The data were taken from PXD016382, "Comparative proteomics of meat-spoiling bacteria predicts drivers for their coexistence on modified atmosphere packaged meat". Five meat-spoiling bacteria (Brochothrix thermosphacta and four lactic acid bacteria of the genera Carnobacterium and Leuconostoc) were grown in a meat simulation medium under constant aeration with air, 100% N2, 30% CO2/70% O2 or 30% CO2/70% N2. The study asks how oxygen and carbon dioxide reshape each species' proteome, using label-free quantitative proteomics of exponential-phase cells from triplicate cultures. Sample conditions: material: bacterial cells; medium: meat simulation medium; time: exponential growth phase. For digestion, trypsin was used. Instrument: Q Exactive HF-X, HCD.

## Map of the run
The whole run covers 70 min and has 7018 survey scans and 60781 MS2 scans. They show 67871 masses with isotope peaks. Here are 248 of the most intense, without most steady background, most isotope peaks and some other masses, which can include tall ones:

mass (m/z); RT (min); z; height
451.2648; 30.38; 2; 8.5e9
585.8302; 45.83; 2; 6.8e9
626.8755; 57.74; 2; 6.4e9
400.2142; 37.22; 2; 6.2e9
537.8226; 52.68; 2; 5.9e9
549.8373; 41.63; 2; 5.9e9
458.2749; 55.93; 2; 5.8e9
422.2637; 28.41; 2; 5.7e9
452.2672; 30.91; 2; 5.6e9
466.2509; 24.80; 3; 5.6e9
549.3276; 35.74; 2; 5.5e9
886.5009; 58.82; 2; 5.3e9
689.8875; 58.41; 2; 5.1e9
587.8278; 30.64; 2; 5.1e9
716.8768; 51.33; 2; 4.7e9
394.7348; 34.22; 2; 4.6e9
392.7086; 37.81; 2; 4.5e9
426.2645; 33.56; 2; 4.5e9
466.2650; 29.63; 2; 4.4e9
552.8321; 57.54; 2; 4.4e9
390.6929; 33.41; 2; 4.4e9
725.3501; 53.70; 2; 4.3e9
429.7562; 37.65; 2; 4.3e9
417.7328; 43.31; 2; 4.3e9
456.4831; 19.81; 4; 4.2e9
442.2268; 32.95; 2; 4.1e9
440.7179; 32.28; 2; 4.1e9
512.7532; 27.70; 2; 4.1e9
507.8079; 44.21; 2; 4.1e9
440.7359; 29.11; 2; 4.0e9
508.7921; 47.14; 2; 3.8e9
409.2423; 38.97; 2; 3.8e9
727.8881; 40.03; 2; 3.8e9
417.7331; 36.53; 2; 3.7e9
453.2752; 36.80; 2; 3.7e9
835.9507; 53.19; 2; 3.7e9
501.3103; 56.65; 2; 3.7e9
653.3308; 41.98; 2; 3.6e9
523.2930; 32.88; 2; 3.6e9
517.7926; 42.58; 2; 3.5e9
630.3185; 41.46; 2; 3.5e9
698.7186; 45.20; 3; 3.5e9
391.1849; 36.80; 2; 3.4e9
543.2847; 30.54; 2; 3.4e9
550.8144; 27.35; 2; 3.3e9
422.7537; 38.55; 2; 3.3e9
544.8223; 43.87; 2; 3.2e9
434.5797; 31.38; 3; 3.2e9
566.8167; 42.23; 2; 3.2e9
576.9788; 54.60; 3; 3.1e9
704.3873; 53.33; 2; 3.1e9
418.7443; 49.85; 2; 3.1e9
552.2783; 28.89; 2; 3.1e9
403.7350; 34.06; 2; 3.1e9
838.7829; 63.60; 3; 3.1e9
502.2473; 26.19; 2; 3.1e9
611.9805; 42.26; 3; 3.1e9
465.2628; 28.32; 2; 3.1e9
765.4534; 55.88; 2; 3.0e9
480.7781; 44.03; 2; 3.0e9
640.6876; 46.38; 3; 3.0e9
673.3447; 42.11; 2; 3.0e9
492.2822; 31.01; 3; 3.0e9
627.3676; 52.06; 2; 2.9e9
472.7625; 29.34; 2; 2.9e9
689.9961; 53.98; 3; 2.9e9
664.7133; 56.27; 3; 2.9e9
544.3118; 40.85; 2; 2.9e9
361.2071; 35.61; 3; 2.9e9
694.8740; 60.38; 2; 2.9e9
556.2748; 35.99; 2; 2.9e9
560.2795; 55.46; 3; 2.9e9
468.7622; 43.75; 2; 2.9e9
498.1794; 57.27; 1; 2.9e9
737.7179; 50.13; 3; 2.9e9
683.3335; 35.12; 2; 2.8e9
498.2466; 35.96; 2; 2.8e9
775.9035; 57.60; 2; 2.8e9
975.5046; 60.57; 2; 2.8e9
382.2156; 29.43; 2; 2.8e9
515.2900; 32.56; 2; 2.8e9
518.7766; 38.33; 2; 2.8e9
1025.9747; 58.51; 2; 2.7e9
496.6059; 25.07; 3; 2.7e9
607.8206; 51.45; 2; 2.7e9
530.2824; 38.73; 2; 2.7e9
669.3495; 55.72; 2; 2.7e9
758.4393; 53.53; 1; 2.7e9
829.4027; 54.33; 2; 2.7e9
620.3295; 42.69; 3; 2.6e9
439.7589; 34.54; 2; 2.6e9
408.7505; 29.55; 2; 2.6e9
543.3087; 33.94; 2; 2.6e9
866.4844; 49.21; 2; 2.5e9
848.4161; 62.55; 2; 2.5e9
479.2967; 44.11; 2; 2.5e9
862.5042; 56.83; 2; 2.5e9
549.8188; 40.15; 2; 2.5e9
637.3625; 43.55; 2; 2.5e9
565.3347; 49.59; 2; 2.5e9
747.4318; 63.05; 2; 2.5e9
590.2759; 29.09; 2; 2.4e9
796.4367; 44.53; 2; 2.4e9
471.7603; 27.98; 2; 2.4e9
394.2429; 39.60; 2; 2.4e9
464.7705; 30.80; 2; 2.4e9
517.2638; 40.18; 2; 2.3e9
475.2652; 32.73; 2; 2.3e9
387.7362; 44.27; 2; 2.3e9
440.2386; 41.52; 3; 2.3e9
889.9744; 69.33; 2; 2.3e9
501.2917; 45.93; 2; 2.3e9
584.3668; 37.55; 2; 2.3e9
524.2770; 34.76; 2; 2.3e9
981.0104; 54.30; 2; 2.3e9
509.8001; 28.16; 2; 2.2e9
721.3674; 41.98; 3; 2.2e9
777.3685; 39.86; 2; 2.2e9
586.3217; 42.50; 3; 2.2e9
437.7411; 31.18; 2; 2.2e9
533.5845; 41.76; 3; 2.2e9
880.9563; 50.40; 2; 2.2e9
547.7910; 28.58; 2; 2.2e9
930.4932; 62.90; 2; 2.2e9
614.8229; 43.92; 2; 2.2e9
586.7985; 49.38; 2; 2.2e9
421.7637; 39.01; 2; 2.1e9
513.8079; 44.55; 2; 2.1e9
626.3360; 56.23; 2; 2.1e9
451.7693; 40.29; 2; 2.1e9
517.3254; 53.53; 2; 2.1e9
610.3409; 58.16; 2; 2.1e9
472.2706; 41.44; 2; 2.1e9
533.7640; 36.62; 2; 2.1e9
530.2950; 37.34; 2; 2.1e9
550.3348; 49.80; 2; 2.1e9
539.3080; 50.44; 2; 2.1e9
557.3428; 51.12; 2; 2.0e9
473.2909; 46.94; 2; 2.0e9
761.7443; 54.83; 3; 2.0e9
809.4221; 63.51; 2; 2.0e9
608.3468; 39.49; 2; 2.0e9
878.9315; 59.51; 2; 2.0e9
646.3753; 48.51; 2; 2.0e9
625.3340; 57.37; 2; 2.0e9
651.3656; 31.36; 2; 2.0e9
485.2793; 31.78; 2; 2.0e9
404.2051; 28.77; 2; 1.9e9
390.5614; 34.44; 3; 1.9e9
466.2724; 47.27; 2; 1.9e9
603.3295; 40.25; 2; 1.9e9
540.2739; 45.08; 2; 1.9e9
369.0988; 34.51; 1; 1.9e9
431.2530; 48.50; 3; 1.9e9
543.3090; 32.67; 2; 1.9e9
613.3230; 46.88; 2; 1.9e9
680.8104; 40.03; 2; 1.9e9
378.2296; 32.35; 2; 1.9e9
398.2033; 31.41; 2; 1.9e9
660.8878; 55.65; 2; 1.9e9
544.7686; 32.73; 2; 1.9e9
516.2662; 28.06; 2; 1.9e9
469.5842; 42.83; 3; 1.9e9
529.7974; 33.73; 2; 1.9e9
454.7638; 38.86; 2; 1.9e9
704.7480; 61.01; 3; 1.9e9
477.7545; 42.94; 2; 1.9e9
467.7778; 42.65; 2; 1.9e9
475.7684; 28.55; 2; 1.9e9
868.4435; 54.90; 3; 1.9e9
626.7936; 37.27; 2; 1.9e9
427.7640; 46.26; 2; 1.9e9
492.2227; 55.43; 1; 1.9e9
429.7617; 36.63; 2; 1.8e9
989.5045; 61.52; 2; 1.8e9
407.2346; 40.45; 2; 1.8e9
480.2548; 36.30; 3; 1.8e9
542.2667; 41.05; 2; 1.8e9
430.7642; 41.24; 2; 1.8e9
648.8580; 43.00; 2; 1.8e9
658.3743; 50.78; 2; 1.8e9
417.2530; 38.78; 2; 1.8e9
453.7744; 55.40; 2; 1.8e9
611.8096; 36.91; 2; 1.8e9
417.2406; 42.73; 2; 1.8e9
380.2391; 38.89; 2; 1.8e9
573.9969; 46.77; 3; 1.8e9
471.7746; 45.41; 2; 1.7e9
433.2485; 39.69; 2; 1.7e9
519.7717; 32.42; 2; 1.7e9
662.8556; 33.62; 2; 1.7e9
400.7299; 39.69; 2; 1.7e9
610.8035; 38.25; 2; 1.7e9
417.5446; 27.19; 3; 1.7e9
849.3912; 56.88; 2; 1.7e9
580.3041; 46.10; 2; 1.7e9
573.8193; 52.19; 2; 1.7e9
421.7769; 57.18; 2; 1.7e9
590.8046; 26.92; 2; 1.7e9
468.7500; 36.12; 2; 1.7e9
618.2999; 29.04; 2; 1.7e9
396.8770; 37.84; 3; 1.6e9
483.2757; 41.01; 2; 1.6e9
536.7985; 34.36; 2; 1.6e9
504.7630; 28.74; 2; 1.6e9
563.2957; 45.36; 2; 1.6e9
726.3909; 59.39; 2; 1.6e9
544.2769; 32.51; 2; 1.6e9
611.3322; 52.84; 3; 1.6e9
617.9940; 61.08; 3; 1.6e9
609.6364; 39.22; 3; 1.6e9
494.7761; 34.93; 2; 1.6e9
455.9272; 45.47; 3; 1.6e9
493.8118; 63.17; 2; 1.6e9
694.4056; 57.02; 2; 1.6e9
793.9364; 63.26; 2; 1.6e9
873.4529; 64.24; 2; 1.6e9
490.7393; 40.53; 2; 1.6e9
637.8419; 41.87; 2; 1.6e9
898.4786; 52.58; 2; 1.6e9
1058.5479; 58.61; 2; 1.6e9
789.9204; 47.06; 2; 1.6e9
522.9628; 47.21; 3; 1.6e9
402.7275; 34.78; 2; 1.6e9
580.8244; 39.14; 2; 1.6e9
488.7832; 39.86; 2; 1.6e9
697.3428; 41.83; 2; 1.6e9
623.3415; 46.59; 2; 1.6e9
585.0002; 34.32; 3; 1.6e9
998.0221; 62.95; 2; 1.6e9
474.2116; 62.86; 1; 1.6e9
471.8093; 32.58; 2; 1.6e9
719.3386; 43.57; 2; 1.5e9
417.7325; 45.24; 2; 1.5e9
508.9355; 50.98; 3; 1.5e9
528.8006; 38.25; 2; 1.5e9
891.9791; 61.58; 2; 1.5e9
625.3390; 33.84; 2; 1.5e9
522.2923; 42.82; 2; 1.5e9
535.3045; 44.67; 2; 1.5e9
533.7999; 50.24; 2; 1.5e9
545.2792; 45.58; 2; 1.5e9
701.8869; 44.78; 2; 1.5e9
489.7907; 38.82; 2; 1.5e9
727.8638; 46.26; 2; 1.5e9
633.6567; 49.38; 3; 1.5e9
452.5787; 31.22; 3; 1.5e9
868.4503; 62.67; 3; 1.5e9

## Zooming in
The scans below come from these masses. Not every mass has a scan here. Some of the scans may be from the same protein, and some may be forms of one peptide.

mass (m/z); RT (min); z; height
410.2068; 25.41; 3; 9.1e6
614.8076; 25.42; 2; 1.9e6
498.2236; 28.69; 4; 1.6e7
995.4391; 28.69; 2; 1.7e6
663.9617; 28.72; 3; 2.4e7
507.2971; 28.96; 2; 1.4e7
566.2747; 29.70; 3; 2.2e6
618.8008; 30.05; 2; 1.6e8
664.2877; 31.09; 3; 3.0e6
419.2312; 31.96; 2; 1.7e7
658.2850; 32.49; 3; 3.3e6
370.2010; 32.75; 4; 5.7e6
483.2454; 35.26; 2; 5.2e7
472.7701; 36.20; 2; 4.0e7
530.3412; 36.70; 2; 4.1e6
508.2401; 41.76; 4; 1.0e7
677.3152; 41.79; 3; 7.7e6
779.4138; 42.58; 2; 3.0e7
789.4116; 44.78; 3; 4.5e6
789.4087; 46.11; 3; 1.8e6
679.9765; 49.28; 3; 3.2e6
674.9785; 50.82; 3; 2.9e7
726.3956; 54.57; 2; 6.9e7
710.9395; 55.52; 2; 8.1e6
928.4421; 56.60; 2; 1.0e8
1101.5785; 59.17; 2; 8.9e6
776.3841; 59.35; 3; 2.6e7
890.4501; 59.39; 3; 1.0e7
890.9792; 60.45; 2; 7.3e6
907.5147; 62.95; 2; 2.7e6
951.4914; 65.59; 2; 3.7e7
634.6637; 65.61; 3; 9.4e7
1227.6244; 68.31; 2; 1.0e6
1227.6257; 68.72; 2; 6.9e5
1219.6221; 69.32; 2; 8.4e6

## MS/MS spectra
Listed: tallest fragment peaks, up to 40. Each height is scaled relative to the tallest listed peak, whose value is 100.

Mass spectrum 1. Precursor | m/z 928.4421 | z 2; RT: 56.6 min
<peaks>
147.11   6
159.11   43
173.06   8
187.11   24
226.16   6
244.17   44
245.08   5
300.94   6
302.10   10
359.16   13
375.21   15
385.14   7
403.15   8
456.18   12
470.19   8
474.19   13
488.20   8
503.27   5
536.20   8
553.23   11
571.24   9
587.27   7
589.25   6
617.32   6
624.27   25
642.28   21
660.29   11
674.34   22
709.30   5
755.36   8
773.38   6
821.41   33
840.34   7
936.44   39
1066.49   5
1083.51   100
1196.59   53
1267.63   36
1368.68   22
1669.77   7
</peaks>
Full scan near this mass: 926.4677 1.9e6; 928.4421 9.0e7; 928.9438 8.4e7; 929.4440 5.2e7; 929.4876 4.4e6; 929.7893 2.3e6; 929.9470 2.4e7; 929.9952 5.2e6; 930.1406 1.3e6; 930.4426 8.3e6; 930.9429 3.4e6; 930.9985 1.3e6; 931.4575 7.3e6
Assignment: SVGDETAIFDFGNQMPK - firm, 99%
From: UPF0297 protein KII88_07000 (KII88_07000, A0AB35G033)
Fragment matches: 147.11 [y1], 244.17 [y2], 375.21 [y3], 503.27 [y4], 617.32 [y5], 674.34 [y6], 821.41 [y7], 936.44 [y8], 1083.51 [y9], 1196.59 [y10], 1267.63 [y11], 1368.68 [y12], 1669.77 [y15], 187.11 [b2], 359.16 [b4], 488.20 [b5], 589.25 [b6], 660.29 [b7], 773.38 [b8], 226.16 [y2-H2O], 1066.49 [y9-NH3], 470.19 [b5-H2O], 571.24 [b6-H2O], 642.28 [b7-H2O], 755.36 [b8-H2O], 159.11 [a2], 173.06 [internal GD], 245.08 [internal DE], 302.10 [internal GDE], 403.15 [internal GDET]

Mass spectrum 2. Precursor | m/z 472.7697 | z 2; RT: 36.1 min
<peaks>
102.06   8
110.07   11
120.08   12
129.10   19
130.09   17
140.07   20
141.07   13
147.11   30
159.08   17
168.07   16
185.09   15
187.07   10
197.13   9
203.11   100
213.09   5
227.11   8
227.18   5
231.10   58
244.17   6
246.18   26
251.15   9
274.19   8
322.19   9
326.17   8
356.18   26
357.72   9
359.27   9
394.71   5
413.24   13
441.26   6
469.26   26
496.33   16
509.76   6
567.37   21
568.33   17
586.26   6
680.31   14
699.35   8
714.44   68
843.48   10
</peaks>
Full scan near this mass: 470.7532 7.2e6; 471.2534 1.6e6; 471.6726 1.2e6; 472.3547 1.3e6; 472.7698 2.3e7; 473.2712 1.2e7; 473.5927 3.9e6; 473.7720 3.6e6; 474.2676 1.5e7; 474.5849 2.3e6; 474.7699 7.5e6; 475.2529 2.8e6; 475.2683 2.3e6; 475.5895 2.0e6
Assignment: RVANEEVK - fair, 80%
From: 2-hydroxycarboxylate transporter family protein (RAK27_14045, A0AAW9K1R1, Carnobacterium maltaromaticum), if the peptide is right
Fragment matches: 147.11 [y1], 246.18 [y2], 394.71 [y7++], 441.26 [b4], 699.35 [b6], 129.10 [y1-H2O], 130.09 [y1-NH3], 102.06 [E immonium]

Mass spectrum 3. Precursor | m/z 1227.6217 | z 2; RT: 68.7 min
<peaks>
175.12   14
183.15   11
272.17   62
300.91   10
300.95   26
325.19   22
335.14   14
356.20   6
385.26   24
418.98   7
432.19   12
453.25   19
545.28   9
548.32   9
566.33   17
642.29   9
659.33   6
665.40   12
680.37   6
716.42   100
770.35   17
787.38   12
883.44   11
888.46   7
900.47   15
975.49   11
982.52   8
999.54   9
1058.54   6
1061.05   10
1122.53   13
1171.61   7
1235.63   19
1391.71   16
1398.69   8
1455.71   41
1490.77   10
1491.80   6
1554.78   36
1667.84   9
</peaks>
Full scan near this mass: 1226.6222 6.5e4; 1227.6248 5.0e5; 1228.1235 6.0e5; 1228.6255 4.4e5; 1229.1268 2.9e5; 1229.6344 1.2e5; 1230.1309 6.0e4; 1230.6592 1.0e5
Assignment: GYNPINQIVGYLM(ox)SGDPAYIPR - firm, 99%
From: UPF0297 protein KII88_07000 (KII88_07000, A0AB35G033)
Fragment matches: 175.12 [y1], 272.17 [y2], 385.26 [y3], 548.32 [y4], 716.42 [y6], 888.46 [y8], 975.49 [y9], 1122.53 [y10], 1235.63 [y11], 1398.69 [y12], 1455.71 [y13], 1554.78 [y14], 1667.84 [y15], 335.14 [b3], 432.19 [b4], 545.28 [b5], 659.33 [b6], 787.38 [b7], 900.47 [b8], 999.54 [b9], 1058.54 [y10-CH4SO], 1391.71 [y13-CH4SO], 642.29 [b6-NH3], 770.35 [b7-NH3], 883.44 [b8-NH3], 982.52 [b9-NH3], 325.19 [internal NPI], 356.20 [internal INQ], 453.25 [internal PINQ], 566.33 [internal PINQI], 665.40 [internal PINQIV]

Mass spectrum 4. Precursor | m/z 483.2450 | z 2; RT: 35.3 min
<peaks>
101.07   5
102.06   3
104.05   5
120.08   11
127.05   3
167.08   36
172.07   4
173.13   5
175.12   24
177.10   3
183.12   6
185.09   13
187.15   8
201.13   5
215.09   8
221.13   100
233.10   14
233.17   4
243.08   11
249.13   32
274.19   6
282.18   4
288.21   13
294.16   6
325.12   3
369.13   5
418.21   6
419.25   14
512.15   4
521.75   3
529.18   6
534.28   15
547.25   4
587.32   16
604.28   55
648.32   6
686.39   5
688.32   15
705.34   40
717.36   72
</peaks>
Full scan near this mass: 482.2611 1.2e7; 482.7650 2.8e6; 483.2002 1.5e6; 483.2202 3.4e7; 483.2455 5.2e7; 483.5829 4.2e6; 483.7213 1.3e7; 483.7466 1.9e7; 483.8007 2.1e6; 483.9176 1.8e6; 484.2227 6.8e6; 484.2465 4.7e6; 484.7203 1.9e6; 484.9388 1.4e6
Assignment: TFLGENER - firm, 99%
From: Lipid II isoglutaminyl synthase (glutamine-hydrolyzing) subunit GatD (gatD, A0AB35G1G4)
Fragment matches: 175.12 [y1], 418.21 [y3], 547.25 [y4], 604.28 [y5], 717.36 [y6], 249.13 [b2], 221.13 [a2], 102.06 [E immonium], 120.08 [F immonium]
Likely also present: EMGNDMIR (2+), giving 288.21 [y2], 419.25 [y3], 534.28 [y4], 648.32 [y5], 705.34 [y6]

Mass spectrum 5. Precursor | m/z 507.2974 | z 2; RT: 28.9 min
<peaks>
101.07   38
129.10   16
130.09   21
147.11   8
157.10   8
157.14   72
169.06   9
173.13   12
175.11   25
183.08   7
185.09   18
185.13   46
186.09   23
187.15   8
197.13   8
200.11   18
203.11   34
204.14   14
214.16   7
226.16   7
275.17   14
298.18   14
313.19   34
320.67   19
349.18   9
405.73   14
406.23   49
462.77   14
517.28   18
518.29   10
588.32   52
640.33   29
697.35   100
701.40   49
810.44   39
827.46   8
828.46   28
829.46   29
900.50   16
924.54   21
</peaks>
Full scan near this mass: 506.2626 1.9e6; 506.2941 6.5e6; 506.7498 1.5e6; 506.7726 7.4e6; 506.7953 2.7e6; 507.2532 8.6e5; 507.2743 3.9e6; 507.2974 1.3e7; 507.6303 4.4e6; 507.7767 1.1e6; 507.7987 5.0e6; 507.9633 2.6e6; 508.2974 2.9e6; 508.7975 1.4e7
Assignment: LAQLANQAGK - firm, 99%
From: Hydroxyethylthiazole kinase (thiM, A0AB35FYG4)
Fragment matches: 147.11 [y1], 204.14 [y2], 275.17 [y3], 517.28 [y5], 588.32 [y6], 701.40 [y7], 829.46 [y8], 900.50 [y9], 185.13 [b2], 313.19 [b3], 129.10 [y1-H2O], 130.09 [y1-NH3], 157.14 [a2], 186.09 [internal AN], 200.11 [internal AQ], 101.07 [Q immonium]

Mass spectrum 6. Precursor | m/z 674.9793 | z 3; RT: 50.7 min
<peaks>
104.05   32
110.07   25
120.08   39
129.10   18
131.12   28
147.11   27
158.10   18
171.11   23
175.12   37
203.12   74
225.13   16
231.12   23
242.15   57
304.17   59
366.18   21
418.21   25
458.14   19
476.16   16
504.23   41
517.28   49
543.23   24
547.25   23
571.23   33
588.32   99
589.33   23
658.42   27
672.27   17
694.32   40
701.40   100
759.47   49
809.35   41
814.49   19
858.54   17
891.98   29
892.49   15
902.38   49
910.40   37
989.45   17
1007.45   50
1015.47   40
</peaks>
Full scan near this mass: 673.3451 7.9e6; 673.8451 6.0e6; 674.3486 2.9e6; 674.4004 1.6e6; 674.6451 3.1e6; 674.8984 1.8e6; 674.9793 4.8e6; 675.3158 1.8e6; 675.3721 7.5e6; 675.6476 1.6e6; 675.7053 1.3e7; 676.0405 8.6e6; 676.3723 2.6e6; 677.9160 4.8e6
Assignment: MVEEHFELPTDFQDER via the M+1 peak - firm, 99%
From: Putative pre-16S rRNA nuclease (ruvX, A0AB35G075)
Fragment matches: 175.12 [y1], 304.17 [y2], 547.25 [y4], 694.32 [y5], 809.35 [y6], 910.40 [y7], 1007.45 [y8], 504.23 [y8++], 231.12 [b2], 902.38 [b7], 1015.47 [b8], 989.45 [y8-H2O], 203.12 [a2], 543.23 [internal EEHF], 104.05 [M immonium], 110.07 [H immonium], 120.08 [F immonium]

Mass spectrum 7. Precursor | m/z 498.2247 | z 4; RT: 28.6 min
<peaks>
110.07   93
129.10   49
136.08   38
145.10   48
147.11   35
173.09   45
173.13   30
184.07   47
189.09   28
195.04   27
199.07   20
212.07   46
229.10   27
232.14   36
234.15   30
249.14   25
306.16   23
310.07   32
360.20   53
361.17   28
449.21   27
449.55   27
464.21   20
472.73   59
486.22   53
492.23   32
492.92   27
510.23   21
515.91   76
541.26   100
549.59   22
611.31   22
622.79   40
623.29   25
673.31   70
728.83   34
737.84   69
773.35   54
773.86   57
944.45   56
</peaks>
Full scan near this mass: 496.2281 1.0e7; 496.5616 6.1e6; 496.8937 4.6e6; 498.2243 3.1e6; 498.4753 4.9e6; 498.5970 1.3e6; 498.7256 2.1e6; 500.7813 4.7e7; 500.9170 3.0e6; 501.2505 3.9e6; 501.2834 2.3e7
Assignment: NNDTAETYHGFENHQGR - firm, 99%
From: Lipid II isoglutaminyl synthase (glutamine-hydrolyzing) subunit GatD (gatD, A0AB35G1G4)
Fragment matches: 232.14 [y2], 360.20 [y3], 249.14 [y4++], 611.31 [y5], 306.16 [y5++], 944.45 [y8], 472.73 [y8++], 541.26 [y9++], 361.17 [y9+++], 622.79 [y10++], 673.31 [y11++], 449.21 [y11+++], 737.84 [y12++], 492.23 [y12+++], 773.35 [y13++], 515.91 [y13+++], 549.59 [y14+++], 229.10 [b2], 464.21 [y8-NH3++], 728.83 [y12-H2O++], 212.07 [b2-NH3], 145.10 [internal TA-CO], 173.09 [internal TA], 110.07 [H immonium], 136.08 [Y immonium], 449.55 [y11+++ isotope], 773.86 [y13++ isotope]

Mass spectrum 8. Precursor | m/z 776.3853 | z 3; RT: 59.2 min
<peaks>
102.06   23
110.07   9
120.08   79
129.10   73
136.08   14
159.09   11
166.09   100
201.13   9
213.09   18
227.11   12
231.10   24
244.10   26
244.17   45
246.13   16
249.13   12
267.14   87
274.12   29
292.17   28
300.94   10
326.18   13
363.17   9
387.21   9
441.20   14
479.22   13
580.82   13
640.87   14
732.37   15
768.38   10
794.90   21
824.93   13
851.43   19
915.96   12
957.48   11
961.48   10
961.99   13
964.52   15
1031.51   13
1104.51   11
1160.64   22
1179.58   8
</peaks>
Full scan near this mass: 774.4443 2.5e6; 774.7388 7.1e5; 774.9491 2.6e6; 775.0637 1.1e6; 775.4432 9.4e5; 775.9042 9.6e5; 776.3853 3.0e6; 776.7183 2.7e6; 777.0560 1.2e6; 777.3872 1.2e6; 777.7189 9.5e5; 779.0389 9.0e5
Assignment: KYPEVDWADKLDQIETETF - good, 90%
From: Lipid II isoglutaminyl synthase (glutamine-hydrolyzing) subunit GatD (gatD, A0AB35G1G4)
Fragment matches: 166.09 [y1], 267.14 [y2], 292.17 [b2], 732.37 [b6], 1104.51 [b9], 794.90 [b13++], 851.43 [b14++], 915.96 [b15++], 249.13 [y2-H2O], 479.22 [y4-H2O], 957.48 [b16-H2O++], 213.09 [internal ET-H2O], 227.11 [internal PE], 231.10 [internal ET], 244.10 [internal DQ], 326.18 [internal PEV], 441.20 [internal PEVD], 102.06 [E immonium], 120.08 [F immonium], 136.08 [Y immonium], 159.09 [W immonium]

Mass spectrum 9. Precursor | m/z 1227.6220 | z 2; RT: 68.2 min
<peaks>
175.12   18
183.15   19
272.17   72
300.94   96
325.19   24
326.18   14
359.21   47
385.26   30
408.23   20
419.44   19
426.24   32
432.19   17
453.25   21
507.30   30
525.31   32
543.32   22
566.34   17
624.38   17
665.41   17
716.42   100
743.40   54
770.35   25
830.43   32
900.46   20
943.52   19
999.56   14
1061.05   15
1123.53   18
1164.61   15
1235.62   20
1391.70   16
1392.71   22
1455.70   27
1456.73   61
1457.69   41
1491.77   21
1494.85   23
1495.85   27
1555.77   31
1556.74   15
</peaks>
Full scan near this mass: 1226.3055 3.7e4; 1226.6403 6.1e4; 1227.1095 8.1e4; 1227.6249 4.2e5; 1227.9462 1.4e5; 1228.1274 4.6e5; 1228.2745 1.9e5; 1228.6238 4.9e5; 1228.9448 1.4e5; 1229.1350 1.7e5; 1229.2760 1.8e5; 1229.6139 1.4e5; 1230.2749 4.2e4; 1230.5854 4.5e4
The same precursor as scan 3 and at about the same time. Recurring here: that scan's b4, b8, y1, y2, y3, y6, y11 and y13.
Assignment: GYNPINQIVGYLM(ox)SGDPAYIPR - good, 90%
From: UPF0297 protein KII88_07000 (KII88_07000, A0AB35G033)
Fragment matches: 175.12 [y1], 272.17 [y2], 385.26 [y3], 716.42 [y6], 1235.62 [y11], 1455.70 [y13], 432.19 [b4], 900.46 [b8], 1391.70 [y13-CH4SO], 770.35 [b7-NH3], 325.19 [internal NPI], 453.25 [internal PINQ], 665.41 [internal PINQIV], 1392.71 [y13-CH4SO isotope]

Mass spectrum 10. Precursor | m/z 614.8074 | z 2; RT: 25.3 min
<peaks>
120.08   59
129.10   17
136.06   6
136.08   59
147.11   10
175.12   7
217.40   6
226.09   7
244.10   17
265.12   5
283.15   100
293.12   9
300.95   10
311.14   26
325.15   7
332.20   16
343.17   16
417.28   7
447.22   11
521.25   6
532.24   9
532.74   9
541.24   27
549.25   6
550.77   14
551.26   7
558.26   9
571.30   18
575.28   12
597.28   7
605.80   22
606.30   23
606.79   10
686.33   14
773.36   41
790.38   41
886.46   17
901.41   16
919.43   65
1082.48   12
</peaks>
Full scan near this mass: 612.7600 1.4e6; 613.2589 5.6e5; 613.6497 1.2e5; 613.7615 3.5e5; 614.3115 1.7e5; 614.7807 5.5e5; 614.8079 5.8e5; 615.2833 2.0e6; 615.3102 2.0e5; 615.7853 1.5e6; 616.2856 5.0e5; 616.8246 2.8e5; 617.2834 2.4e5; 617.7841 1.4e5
Assignment: QDVISDGHTTR - firm, 99%
From: Hydroxyethylthiazole kinase (thiM, A0AB35FYG4)
Fragment matches: 175.12 [y1], 571.30 [y5], 686.33 [y6], 773.36 [y7], 886.46 [y8], 550.77 [y10++], 244.10 [b2], 343.17 [b3], 226.09 [b2-H2O], 325.15 [b3-H2O], 605.80 [precursor-H2O++], 606.30 [precursor-NH3++]

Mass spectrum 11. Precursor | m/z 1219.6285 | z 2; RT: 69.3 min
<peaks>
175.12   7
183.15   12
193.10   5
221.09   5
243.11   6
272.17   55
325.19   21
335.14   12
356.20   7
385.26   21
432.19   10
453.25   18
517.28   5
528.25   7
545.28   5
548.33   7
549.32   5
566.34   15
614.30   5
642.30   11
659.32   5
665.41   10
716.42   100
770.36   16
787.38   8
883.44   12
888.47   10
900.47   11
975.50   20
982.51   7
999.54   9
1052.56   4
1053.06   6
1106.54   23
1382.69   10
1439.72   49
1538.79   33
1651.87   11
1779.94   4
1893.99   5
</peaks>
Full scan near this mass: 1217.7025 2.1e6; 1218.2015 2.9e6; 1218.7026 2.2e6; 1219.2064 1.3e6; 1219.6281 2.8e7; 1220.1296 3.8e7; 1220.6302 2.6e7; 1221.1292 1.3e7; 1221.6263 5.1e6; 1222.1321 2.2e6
Against scan 3, this peptide measures about 15.99 Da lighter. The peaks in common include scan 3's b9, y1, y2, y3, y4, y6, y8 and y9. Moved by the same mass: that scan's y10 to 1106.54, y12 to 1382.69, y13 to 1439.72, y14 to 1538.79, y15 to 1651.87.
Assignment: GYNPINQIVGYLMSGDPAYIPR - firm, 99%
From: UPF0297 protein KII88_07000 (KII88_07000, A0AB35G033)
Fragment matches: 175.12 [y1], 272.17 [y2], 385.26 [y3], 548.33 [y4], 716.42 [y6], 888.47 [y8], 975.50 [y9], 1106.54 [y10], 1382.69 [y12], 1439.72 [y13], 1538.79 [y14], 1651.87 [y15], 1779.94 [y16], 1893.99 [y17], 1052.56 [y19++], 221.09 [b2], 335.14 [b3], 432.19 [b4], 545.28 [b5], 659.32 [b6], 787.38 [b7], 900.47 [b8], 999.54 [b9], 528.25 [b5-NH3], 642.30 [b6-NH3], 770.36 [b7-NH3], 883.44 [b8-NH3], 982.51 [b9-NH3], 193.10 [a2], 517.28 [a5], 243.11 [internal NQ], 325.19 [internal NPI], 356.20 [internal INQ], 453.25 [internal PINQ], 566.34 [internal PINQI], 665.41 [internal PINQIV], 1053.06 [y19++ isotope]

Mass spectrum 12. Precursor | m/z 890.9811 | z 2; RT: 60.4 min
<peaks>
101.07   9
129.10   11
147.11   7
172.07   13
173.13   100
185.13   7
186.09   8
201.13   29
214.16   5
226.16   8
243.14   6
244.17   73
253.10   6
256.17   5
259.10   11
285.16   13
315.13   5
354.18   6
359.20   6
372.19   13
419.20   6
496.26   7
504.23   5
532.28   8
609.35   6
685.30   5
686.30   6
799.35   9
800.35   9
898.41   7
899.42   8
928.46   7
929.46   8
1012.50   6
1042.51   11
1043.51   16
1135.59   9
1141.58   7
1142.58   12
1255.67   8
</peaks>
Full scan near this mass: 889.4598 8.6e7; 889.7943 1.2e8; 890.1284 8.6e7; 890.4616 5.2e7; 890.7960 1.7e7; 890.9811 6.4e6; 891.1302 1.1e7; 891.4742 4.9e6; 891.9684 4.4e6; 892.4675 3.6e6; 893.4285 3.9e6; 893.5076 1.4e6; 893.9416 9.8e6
Assignment: IAAEFILQNYLDANGK via the M+1 peak - fair, 80%
From: Putative pre-16S rRNA nuclease (ruvX, A0AB35G075), if the peptide is right
Fragment matches: 147.11 [y1], 1135.59 [y10], 185.13 [b2], 256.17 [b3], 532.28 [b5], 129.10 [y1-H2O], 101.07 [Q immonium]

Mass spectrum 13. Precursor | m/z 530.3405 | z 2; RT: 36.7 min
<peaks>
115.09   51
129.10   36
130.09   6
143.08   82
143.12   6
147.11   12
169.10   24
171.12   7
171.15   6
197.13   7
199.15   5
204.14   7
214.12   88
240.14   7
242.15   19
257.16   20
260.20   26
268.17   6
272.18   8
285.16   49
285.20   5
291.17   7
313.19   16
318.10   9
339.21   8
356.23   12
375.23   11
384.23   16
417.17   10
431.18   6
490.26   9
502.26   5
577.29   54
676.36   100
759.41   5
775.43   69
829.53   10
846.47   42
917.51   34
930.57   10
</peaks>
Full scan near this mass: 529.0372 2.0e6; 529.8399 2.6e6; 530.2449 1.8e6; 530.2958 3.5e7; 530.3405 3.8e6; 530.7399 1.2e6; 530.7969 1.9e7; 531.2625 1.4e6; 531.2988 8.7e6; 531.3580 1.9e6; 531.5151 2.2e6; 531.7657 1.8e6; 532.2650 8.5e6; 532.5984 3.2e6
Assignment: KTGAIIALSGK via the M+1 peak - good, 90%
From: Hydroxyethylthiazole kinase (thiM, A0AB35FYG4)
Fragment matches: 147.11 [y1], 204.14 [y2], 291.17 [y3], 829.53 [y9], 930.57 [y10], 129.10 [y1-H2O], 130.09 [y1-NH3]

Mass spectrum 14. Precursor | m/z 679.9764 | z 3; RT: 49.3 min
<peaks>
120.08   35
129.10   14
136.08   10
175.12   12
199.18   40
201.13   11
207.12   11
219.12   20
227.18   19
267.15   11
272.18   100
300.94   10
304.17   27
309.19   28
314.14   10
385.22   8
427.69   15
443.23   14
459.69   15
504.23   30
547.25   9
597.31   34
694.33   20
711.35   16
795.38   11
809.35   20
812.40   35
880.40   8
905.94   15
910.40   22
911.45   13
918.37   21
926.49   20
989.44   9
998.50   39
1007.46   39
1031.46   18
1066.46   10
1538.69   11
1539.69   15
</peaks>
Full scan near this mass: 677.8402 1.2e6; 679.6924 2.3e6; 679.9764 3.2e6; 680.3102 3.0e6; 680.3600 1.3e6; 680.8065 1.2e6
Assignment: M(ox)VEEHFELPTDFQDER - firm, 99%
From: Putative pre-16S rRNA nuclease (ruvX, A0AB35G075)
Fragment matches: 175.12 [y1], 304.17 [y2], 547.25 [y4], 694.33 [y5], 809.35 [y6], 910.40 [y7], 1007.46 [y8], 504.23 [y8++], 918.37 [b7], 459.69 [b7++], 1031.46 [b8], 989.44 [y8-H2O], 219.12 [a2], 314.14 [internal PTD], 120.08 [F immonium]

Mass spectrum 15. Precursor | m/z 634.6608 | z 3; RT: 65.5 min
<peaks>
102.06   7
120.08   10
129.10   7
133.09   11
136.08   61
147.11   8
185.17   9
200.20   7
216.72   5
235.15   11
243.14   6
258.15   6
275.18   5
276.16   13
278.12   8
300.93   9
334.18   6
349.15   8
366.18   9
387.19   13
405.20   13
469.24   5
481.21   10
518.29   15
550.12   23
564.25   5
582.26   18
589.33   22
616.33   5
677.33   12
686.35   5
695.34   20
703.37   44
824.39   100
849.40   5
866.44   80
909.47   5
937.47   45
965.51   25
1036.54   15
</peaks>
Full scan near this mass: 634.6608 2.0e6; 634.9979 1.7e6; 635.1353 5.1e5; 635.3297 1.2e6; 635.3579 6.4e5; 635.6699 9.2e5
Assignment: DIHDTLEIVYNALEEK - firm, 99%
From: UPF0297 protein KII88_07000 (KII88_07000, A0AB35G033)
Fragment matches: 147.11 [y1], 276.16 [y2], 405.20 [y3], 518.29 [y4], 589.33 [y5], 703.37 [y6], 866.44 [y7], 965.51 [y8], 366.18 [b3], 481.21 [b4], 582.26 [b5], 695.34 [b6], 824.39 [b7], 937.47 [b8], 469.24 [b8++], 1036.54 [b9], 129.10 [y1-H2O], 258.15 [y2-H2O], 387.19 [y3-H2O], 686.35 [y6-NH3], 849.40 [y7-NH3], 564.25 [b5-H2O], 677.33 [b6-H2O], 243.14 [internal LE], 278.12 [internal YN], 349.15 [internal YNA], 102.06 [E immonium], 136.08 [Y immonium]

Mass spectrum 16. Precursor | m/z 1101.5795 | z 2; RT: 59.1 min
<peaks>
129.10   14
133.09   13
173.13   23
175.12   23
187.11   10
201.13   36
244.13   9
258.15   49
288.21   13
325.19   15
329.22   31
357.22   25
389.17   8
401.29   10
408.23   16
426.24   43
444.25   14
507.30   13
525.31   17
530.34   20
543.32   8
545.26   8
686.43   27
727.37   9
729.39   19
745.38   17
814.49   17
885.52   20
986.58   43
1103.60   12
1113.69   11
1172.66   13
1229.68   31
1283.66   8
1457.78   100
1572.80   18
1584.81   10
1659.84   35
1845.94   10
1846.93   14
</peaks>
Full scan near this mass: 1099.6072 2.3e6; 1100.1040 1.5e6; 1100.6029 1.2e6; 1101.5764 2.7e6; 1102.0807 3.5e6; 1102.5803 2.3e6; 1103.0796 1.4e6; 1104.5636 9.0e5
Assignment: TVGVSVSDPMGWTAQGVEIIR - firm, 99%
From: Putative pre-16S rRNA nuclease (ruvX, A0AB35G075)
Fragment matches: 175.12 [y1], 288.21 [y2], 401.29 [y3], 530.34 [y4], 686.43 [y6], 814.49 [y7], 885.52 [y8], 986.58 [y9], 1172.66 [y10], 1229.68 [y11], 1457.78 [y13], 729.39 [y13++], 1572.80 [y14], 1659.84 [y15], 1845.94 [y17], 201.13 [b2], 258.15 [b3], 357.22 [b4], 444.25 [b5], 543.32 [b6], 745.38 [b8], 426.24 [b5-H2O], 525.31 [b6-H2O], 727.37 [b8-H2O], 173.13 [a2], 329.22 [a4], 187.11 [internal VS], 244.13 [internal GVS], 389.17 [internal SVSD], 1846.93 [y17 isotope]

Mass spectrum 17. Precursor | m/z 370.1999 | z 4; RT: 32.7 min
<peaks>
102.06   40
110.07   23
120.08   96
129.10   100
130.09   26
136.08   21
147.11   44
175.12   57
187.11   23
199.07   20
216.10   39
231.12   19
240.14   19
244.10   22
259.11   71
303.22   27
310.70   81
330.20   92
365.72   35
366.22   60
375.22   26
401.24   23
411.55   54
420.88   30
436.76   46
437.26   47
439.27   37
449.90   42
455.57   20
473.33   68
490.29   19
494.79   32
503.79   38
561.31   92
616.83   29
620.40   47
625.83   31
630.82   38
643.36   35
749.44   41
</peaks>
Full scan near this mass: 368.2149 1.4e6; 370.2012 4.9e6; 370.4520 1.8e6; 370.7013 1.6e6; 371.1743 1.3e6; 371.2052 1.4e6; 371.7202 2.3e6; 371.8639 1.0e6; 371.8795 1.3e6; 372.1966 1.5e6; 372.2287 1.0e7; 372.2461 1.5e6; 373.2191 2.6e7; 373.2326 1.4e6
Assignment: INEDEKEFGLKR - firm, 99%
From: Putative pre-16S rRNA nuclease (ruvX, A0AB35G075)
Fragment matches: 175.12 [y1], 303.22 [y2], 473.33 [y4], 620.40 [y5], 310.70 [y5++], 749.44 [y6], 375.22 [y6++], 439.27 [y7++], 503.79 [y8++], 561.31 [y9++], 625.83 [y10++], 455.57 [y11+++], 366.22 [y6-H2O++], 494.79 [y8-H2O++], 616.83 [y10-H2O++], 216.10 [internal NE-CO], 244.10 [internal NE], 102.06 [E immonium], 120.08 [F immonium]

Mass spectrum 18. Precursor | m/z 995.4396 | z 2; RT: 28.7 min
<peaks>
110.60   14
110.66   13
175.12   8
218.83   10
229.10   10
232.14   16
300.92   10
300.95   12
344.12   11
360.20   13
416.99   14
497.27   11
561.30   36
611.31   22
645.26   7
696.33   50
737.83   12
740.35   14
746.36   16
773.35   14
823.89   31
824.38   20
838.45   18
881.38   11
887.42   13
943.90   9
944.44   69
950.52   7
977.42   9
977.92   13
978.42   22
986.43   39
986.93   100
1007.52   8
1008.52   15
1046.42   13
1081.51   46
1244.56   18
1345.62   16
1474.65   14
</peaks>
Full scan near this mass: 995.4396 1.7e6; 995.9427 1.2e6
Same neutral mass as scan 7, in a different charge state and at about the same time. Shared peaks include scan 7's b2, y2, y3, y5, y8, y12++ and y13++.
Assignment: NNDTAETYHGFENHQGR - firm, 99%
From: Lipid II isoglutaminyl synthase (glutamine-hydrolyzing) subunit GatD (gatD, A0AB35G1G4)
Fragment matches: 175.12 [y1], 232.14 [y2], 360.20 [y3], 497.27 [y4], 611.31 [y5], 740.35 [y6], 887.42 [y7], 944.44 [y8], 1081.51 [y9], 1244.56 [y10], 1345.62 [y11], 1474.65 [y12], 737.83 [y12++], 773.35 [y13++], 823.89 [y14++], 881.38 [y15++], 229.10 [b2], 344.12 [b3], 645.26 [b6], 1046.42 [b9], 986.43 [precursor-H2O++], 986.93 [precursor-NH3++]

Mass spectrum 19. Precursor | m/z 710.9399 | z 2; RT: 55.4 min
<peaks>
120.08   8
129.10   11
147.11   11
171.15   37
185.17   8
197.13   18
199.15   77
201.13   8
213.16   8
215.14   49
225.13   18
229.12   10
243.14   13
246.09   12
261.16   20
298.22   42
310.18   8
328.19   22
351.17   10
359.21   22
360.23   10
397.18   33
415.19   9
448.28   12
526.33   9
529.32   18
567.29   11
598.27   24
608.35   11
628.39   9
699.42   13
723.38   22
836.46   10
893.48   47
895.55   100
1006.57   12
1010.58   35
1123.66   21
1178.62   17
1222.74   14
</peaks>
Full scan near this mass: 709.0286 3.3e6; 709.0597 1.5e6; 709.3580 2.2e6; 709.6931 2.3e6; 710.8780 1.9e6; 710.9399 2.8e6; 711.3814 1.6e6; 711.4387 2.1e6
Assignment: VVVLDPVAVGIPSR - firm, 99%
From: Hydroxyethylthiazole kinase (thiM, A0AB35FYG4)
Fragment matches: 359.21 [y3], 529.32 [y5], 628.39 [y6], 699.42 [y7], 895.55 [y9], 448.28 [y9++], 1010.58 [y10], 1123.66 [y11], 1222.74 [y12], 199.15 [b2], 298.22 [b3], 526.33 [b5], 171.15 [a2], 185.17 [internal VL-CO], 197.13 [internal PV], 201.13 [internal LD-CO], 213.16 [internal VL], 229.12 [internal LD], 328.19 [internal VLD]
Likely also present: ELGDLGIDTFVNK (2+), giving 147.11 [y1], 243.14 [b2], 261.16 [y2], 360.23 [y3], 415.19 [b4], 608.35 [y5], 723.38 [y6], 836.46 [y7], 893.48 [y8], 1006.57 [y9], 1178.62 [y11]

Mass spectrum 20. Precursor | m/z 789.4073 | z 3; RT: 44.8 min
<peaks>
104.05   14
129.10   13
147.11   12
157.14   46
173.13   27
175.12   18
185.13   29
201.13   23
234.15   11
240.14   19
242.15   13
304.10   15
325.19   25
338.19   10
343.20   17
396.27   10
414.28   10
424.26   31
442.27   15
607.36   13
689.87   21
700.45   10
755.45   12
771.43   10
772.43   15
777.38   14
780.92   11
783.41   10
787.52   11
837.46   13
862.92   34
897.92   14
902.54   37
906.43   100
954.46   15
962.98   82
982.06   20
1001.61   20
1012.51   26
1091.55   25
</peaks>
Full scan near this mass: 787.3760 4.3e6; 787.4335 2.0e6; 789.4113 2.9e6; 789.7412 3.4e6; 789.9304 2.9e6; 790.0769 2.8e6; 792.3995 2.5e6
Assignment: ALGTVISGNGNNGMDKTEGVIYR - firm, 99%
From: Lipid II isoglutaminyl synthase (glutamine-hydrolyzing) subunit GatD (gatD, A0AB35G1G4)
Fragment matches: 175.12 [y1], 338.19 [y2], 607.36 [y5], 837.46 [y7], 777.38 [y14++], 862.92 [y16++], 906.43 [y17++], 962.98 [y18++], 1012.51 [y19++], 1091.55 [y21++], 185.13 [b2], 242.15 [b3], 343.20 [b4], 442.27 [b5], 897.92 [y17-NH3++], 954.46 [y18-NH3++], 325.19 [b4-H2O], 424.26 [b5-H2O], 157.14 [a2], 414.28 [a5], 783.41 [precursor-H2O+++], 173.13 [internal TV-CO], 201.13 [internal TV], 304.10 [internal GMD], 104.05 [M immonium]

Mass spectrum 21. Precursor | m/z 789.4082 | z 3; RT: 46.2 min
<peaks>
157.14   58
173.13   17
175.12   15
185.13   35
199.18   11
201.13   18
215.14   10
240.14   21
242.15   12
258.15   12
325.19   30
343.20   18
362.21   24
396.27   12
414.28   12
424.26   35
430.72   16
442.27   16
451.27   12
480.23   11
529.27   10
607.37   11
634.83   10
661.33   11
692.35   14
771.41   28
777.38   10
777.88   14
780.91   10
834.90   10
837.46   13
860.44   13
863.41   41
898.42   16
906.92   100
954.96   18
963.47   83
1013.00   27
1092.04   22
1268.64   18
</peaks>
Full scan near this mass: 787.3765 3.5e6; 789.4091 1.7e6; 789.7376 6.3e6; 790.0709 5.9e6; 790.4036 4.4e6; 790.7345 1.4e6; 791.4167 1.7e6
Same precursor as scan 20. The peaks in common include that scan's b2, b3, b4, b5, y1, y5, y7 and y14++.
Assignment: ALGTVISGNGNNGMDKTEGVIYR - good, 90%
From: Lipid II isoglutaminyl synthase (glutamine-hydrolyzing) subunit GatD (gatD, A0AB35G1G4)
Fragment matches: 175.12 [y1], 451.27 [y3], 607.37 [y5], 837.46 [y7], 1268.64 [y11], 634.83 [y11++], 777.38 [y14++], 185.13 [b2], 242.15 [b3], 343.20 [b4], 442.27 [b5], 325.19 [b4-H2O], 424.26 [b5-H2O], 157.14 [a2], 414.28 [a5], 240.14 [internal GTV-H2O], 258.15 [internal GTV], 777.88 [y14++ isotope]

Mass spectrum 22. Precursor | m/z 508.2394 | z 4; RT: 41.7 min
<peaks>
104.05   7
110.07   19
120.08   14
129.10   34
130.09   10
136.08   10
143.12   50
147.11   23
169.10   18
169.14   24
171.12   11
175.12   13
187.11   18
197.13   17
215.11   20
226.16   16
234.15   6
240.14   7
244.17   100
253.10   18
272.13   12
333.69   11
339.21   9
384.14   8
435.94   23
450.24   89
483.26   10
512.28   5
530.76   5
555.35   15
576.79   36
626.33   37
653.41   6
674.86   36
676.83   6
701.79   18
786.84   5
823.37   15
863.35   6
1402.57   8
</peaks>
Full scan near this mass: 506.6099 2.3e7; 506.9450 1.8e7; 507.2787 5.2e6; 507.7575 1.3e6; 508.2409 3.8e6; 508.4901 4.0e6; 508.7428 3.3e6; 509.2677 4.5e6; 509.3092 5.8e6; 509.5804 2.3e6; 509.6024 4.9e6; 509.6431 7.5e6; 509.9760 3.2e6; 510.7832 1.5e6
Assignment: VDGIGVMDHYTTNMHDPK - good, 90%
From: Lipid II isoglutaminyl synthase (glutamine-hydrolyzing) subunit GatD (gatD, A0AB35G1G4)
Fragment matches: 147.11 [y1], 244.17 [y2], 823.37 [y14++], 215.11 [b2], 272.13 [b3], 129.10 [y1-H2O], 130.09 [y1-NH3], 226.16 [y2-H2O], 187.11 [a2], 384.14 [internal MDH], 104.05 [M immonium], 110.07 [H immonium], 136.08 [Y immonium]

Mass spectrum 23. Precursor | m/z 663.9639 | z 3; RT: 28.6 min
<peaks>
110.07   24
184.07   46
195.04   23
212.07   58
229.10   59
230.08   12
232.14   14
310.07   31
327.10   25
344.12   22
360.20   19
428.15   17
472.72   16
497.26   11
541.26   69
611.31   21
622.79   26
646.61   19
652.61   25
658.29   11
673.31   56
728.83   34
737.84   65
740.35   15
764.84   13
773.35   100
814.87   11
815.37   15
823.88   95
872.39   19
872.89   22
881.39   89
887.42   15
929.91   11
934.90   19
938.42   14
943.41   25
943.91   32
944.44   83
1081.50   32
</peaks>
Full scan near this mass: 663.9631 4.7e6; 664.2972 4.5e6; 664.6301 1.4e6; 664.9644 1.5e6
The same neutral mass as scan 7, in a different charge state and at about the same time. Recurring here: that scan's y5, y8, y8++, y9++, y10++, y11++, y12++ and y13++.
Assignment: NNDTAETYHGFENHQGR - firm, 99%
From: Lipid II isoglutaminyl synthase (glutamine-hydrolyzing) subunit GatD (gatD, A0AB35G1G4)
Fragment matches: 232.14 [y2], 360.20 [y3], 497.26 [y4], 611.31 [y5], 740.35 [y6], 887.42 [y7], 944.44 [y8], 472.72 [y8++], 1081.50 [y9], 541.26 [y9++], 622.79 [y10++], 673.31 [y11++], 737.84 [y12++], 773.35 [y13++], 823.88 [y14++], 881.39 [y15++], 938.42 [y16++], 229.10 [b2], 344.12 [b3], 728.83 [y12-H2O++], 764.84 [y13-NH3++], 814.87 [y14-H2O++], 815.37 [y14-NH3++], 872.39 [y15-H2O++], 872.89 [y15-NH3++], 929.91 [y16-NH3++], 212.07 [b2-NH3], 327.10 [b3-NH3], 428.15 [b4-NH3], 658.29 [precursor-NH3+++], 230.08 [internal ND], 110.07 [H immonium]

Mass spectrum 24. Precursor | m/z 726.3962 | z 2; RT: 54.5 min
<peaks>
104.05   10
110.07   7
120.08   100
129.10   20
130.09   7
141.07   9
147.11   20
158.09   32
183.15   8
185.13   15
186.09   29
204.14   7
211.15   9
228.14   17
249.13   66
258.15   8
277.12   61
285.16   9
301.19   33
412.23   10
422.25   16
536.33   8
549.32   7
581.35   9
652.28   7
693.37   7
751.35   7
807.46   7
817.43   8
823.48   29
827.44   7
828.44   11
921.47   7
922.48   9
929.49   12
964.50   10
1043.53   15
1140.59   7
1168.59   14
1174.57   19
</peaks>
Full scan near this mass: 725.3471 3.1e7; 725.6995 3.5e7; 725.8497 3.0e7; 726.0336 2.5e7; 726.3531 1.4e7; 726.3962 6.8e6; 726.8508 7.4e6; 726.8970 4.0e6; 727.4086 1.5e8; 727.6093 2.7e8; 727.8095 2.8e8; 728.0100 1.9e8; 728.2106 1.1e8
Assignment: LAVGFFDQGQLTR - fair, 70%
From: Helix-turn-helix transcriptional regulator (KII88_01175, A0AB35FXJ2), if the peptide is right
Fragment matches: 817.43 [y7], 964.50 [y8], 1168.59 [y10], 185.13 [b2], 158.09 [y1-NH3], 120.08 [F immonium]

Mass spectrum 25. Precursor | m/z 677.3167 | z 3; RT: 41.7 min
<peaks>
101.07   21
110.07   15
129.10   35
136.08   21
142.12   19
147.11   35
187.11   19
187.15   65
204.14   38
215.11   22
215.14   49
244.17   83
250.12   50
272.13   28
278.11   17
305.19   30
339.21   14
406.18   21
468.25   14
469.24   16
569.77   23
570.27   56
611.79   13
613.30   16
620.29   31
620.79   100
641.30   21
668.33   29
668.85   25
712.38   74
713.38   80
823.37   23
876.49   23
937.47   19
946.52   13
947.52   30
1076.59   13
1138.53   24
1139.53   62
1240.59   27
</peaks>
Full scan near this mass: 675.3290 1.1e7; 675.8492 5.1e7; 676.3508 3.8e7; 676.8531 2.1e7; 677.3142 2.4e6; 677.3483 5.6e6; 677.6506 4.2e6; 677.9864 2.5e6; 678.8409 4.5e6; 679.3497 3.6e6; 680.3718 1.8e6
Same neutral mass as scan 22, at another charge and at about the same time. Recurring here: that scan's b2, b3, y1, y2 and y14++.
Assignment: VDGIGVMDHYTTNMHDPK - good, 90%
From: Lipid II isoglutaminyl synthase (glutamine-hydrolyzing) subunit GatD (gatD, A0AB35G1G4)
Fragment matches: 147.11 [y1], 244.17 [y2], 823.37 [y14++], 215.11 [b2], 272.13 [b3], 129.10 [y1-H2O], 187.11 [a2], 110.07 [H immonium], 136.08 [Y immonium]

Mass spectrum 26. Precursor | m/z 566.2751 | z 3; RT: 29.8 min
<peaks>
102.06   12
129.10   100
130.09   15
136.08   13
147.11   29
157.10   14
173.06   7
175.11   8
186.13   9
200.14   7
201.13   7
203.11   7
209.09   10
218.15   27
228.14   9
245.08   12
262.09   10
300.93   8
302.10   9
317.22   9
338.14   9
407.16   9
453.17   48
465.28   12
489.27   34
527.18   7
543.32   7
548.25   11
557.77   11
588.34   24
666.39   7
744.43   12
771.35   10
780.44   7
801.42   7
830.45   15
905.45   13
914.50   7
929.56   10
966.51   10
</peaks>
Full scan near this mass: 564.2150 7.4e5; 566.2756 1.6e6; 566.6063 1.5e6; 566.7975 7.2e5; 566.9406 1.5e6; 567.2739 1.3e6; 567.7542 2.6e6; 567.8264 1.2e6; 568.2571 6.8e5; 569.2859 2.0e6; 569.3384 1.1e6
Assignment: no confident match

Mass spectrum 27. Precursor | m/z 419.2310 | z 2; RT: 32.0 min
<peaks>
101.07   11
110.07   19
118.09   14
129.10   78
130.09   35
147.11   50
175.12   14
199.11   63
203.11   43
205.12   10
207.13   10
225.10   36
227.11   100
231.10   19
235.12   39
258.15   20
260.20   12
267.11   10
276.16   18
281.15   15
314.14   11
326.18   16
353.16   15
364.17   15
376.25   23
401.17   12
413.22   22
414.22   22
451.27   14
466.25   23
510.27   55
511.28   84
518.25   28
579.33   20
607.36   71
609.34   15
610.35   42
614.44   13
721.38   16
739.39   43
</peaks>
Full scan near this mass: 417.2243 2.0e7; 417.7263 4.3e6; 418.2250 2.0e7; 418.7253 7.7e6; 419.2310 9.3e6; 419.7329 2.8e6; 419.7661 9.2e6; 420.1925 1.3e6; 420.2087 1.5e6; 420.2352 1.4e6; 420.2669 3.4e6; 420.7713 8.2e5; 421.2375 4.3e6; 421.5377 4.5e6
Compared with scan 21, the neutral mass is about 1528.76 Da lighter. Recurring here: scan 21's y1, y3 and y5.
Assignment: TEGVIYR - good, 90%
From: Lipid II isoglutaminyl synthase (glutamine-hydrolyzing) subunit GatD (gatD, A0AB35G1G4)
Fragment matches: 175.12 [y1], 451.27 [y3], 607.36 [y5], 231.10 [b2], 203.11 [a2]

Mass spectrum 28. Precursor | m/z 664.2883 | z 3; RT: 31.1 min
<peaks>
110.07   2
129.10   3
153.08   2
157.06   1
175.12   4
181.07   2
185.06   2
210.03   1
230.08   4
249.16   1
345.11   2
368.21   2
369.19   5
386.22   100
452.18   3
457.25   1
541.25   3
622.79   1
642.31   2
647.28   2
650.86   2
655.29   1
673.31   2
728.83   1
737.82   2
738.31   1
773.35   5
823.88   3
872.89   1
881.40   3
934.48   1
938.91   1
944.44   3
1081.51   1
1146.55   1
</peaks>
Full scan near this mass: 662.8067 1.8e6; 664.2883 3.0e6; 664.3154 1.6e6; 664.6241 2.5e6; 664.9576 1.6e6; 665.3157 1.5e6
Relative to scan 23, the neutral mass is about 0.97 Da heavier. The peaks in common include that scan's y8, y9, y9++, y10++, y11++, y13++, y14++ and y15++. Moved by the same mass, divided by the ion's charge: that scan's y16++ to 938.91.
Assignment: NN(deam)DTAETYHGFENHQGR - good, 85% or N(deam)NDTAETYHGFENHQGR - speculative, 10%
From: Lipid II isoglutaminyl synthase (glutamine-hydrolyzing) subunit GatD (gatD, A0AB35G1G4)
Fragment matches, taking the likeliest candidate: 175.12 [y1], 944.44 [y8], 1081.51 [y9], 541.25 [y9++], 622.79 [y10++], 673.31 [y11++], 773.35 [y13++], 823.88 [y14++], 881.40 [y15++], 938.91 [y16++], 230.08 [b2], 345.11 [b3], 728.83 [y12-H2O++], 872.89 [y15-NH3++], 110.07 [H immonium]

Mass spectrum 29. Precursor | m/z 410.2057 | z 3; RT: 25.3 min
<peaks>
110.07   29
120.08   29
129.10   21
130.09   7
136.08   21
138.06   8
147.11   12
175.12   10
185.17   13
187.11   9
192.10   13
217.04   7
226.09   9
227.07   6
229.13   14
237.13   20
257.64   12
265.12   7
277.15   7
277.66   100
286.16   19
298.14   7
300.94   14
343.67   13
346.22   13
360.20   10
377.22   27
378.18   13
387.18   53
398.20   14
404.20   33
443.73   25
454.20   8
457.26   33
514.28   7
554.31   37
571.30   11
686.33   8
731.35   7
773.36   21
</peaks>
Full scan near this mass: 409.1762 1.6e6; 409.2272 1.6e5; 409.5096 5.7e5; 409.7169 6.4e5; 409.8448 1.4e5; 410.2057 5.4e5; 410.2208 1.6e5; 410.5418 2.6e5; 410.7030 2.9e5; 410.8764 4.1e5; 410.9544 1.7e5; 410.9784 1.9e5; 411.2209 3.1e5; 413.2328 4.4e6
Same neutral mass as scan 10, at another charge and at about the same time. Recurring here: scan 10's y1, y5, y6 and y7.
Assignment: QDVISDGHTTR - firm, 99%
From: Hydroxyethylthiazole kinase (thiM, A0AB35FYG4)
Fragment matches: 175.12 [y1], 377.22 [y3], 514.28 [y4], 257.64 [y4++], 571.30 [y5], 286.16 [y5++], 686.33 [y6], 343.67 [y6++], 773.36 [y7], 387.18 [y7++], 443.73 [y8++], 277.15 [y5-H2O++], 378.18 [y7-H2O++], 226.09 [b2-H2O], 227.07 [b2-NH3], 404.20 [precursor-H2O+++], 110.07 [H immonium]

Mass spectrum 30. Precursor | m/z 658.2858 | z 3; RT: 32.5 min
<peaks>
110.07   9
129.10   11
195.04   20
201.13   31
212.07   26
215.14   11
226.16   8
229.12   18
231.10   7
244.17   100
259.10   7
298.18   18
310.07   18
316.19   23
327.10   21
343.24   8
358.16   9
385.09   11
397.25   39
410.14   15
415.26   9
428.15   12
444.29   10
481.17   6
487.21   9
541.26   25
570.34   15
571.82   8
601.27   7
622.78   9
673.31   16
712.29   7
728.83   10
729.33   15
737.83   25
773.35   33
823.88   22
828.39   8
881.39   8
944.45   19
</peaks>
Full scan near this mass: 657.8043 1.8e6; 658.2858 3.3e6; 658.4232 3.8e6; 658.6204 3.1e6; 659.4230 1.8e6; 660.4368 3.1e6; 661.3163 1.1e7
Assignment: N(-nh3)NDTAETYHGFENHQGR - speculative, 35% or NN(-nh3)DTAETYHGFENHQGR - speculative, 35%
From: Lipid II isoglutaminyl synthase (glutamine-hydrolyzing) subunit GatD (gatD, A0AB35G1G4), if the peptide is right
Fragment matches, taking the likeliest candidate: 944.45 [y8], 541.26 [y9++], 622.78 [y10++], 673.31 [y11++], 737.83 [y12++], 773.35 [y13++], 823.88 [y14++], 881.39 [y15++], 212.07 [b2], 327.10 [b3], 428.15 [b4], 728.83 [y12-H2O++], 195.04 [b2-NH3], 310.07 [b3-NH3], 410.14 [b4-H2O], 481.17 [b5-H2O], 231.10 [internal ET], 110.07 [H immonium], 729.33 [y12-H2O++ isotope]

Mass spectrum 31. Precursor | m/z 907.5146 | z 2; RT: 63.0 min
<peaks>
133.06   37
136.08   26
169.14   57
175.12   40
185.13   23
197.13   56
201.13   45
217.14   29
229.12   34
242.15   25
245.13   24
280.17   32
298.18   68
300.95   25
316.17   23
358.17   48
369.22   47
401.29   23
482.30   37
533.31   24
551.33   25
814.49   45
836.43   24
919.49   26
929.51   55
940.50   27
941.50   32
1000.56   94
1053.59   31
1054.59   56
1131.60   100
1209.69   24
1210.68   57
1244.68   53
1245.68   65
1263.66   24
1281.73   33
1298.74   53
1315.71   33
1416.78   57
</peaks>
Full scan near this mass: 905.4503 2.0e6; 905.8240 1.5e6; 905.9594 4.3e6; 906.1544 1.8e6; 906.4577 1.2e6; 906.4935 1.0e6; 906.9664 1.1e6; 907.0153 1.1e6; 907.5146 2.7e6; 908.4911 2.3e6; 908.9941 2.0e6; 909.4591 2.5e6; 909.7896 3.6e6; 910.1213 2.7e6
Assignment: SLPVTALMADAQVDIIR via the M+1 peak - firm, 99%
From: Hydroxyethylthiazole kinase (thiM, A0AB35FYG4)
Fragment matches: 175.12 [y1], 401.29 [y3], 814.49 [y7], 929.51 [y8], 1000.56 [y9], 1131.60 [y10], 1244.68 [y11], 1315.71 [y12], 1416.78 [y13], 201.13 [b2], 298.18 [b3], 280.17 [b3-H2O], 551.33 [b6-H2O], 169.14 [internal PV-CO], 185.13 [internal AL], 197.13 [internal PV], 229.12 [internal DI], 316.17 [internal ALM], 369.22 [internal PVTA], 482.30 [internal PVTAL], 1245.68 [y11 isotope]

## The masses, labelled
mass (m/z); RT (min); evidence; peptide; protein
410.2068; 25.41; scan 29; QDVISDGHTTR; thiM
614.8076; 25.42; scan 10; QDVISDGHTTR; thiM
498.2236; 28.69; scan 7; NNDTAETYHGFENHQGR; gatD
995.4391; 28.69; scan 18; NNDTAETYHGFENHQGR; gatD
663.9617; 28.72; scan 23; NNDTAETYHGFENHQGR; gatD
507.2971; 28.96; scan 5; LAQLANQAGK; thiM
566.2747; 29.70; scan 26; unknown; -
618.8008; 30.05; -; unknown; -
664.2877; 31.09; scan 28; NN(deam)DTAETYHGFENHQGR (site uncertain); gatD
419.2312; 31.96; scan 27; TEGVIYR; gatD
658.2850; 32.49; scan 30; N(-nh3)NDTAETYHGFENHQGR (only a guess); gatD, if the peptide is right
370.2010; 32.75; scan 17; INEDEKEFGLKR; ruvX
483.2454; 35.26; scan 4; TFLGENER; gatD
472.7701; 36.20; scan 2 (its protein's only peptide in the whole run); RVANEEVK (uncertain); 2-hydroxycarboxylate transporter family protein (A0AAW9K1R1), if the peptide is right (rests on one peptide)
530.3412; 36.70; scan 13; KTGAIIALSGK via the M+1 peak; thiM
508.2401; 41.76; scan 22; VDGIGVMDHYTTNMHDPK; gatD
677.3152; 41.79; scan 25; VDGIGVMDHYTTNMHDPK; gatD
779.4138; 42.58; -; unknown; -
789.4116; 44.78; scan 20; ALGTVISGNGNNGMDKTEGVIYR; gatD
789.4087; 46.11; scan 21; ALGTVISGNGNNGMDKTEGVIYR; gatD
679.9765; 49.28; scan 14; M(ox)VEEHFELPTDFQDER; ruvX
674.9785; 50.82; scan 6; MVEEHFELPTDFQDER via the M+1 peak; ruvX
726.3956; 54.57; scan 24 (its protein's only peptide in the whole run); LAVGFFDQGQLTR (uncertain); Helix-turn-helix transcriptional regulator (A0AB35FXJ2), if the peptide is right (rests on one peptide)
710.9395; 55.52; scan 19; VVVLDPVAVGIPSR; thiM
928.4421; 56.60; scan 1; SVGDETAIFDFGNQMPK; UPF0297 protein KII88_07000 (A0AB35G033)
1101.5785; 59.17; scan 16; TVGVSVSDPMGWTAQGVEIIR; ruvX
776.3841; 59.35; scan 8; KYPEVDWADKLDQIETETF; gatD
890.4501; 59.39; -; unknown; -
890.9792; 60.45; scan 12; IAAEFILQNYLDANGK via the M+1 peak (uncertain); ruvX, if the peptide is right
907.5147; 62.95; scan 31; SLPVTALMADAQVDIIR via the M+1 peak; thiM
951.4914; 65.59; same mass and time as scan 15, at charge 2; DIHDTLEIVYNALEEK; UPF0297 protein KII88_07000 (A0AB35G033)
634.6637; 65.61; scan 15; DIHDTLEIVYNALEEK; UPF0297 protein KII88_07000 (A0AB35G033)
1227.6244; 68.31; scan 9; GYNPINQIVGYLM(ox)SGDPAYIPR; UPF0297 protein KII88_07000 (A0AB35G033)
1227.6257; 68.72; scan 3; GYNPINQIVGYLM(ox)SGDPAYIPR; UPF0297 protein KII88_07000 (A0AB35G033)
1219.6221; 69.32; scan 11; GYNPINQIVGYLMSGDPAYIPR; UPF0297 protein KII88_07000 (A0AB35G033)

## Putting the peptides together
- Scans 1, 3, 9, 11 and 15: 3 peptides of UPF0297 protein KII88_07000 (KII88_07000, A0AB35G033). These scans cover residues 2-56 of its 83 residues.
- Scans 4, 7, 8, 18, 20, 21, 22, 23, 25, 27 and 28: 6 peptides of Lipid II isoglutaminyl synthase (glutamine-hydrolyzing) subunit GatD (gatD, A0AB35G1G4). These scans cover residues 114-131, 148-195 and 225-243 of its 243 residues. Scan 30 may belong here too.
- Scans 5, 10, 13, 19, 29 and 31: 5 peptides of Hydroxyethylthiazole kinase (thiM, A0AB35FYG4). These scans cover residues 73-113 and 150-171 of its 258 residues.
- Scans 6, 14, 16 and 17: 3 peptides of Putative pre-16S rRNA nuclease (ruvX, A0AB35G075). These scans cover residues 12-44 and 82-97 of its 143 residues. Scan 12 may belong here too.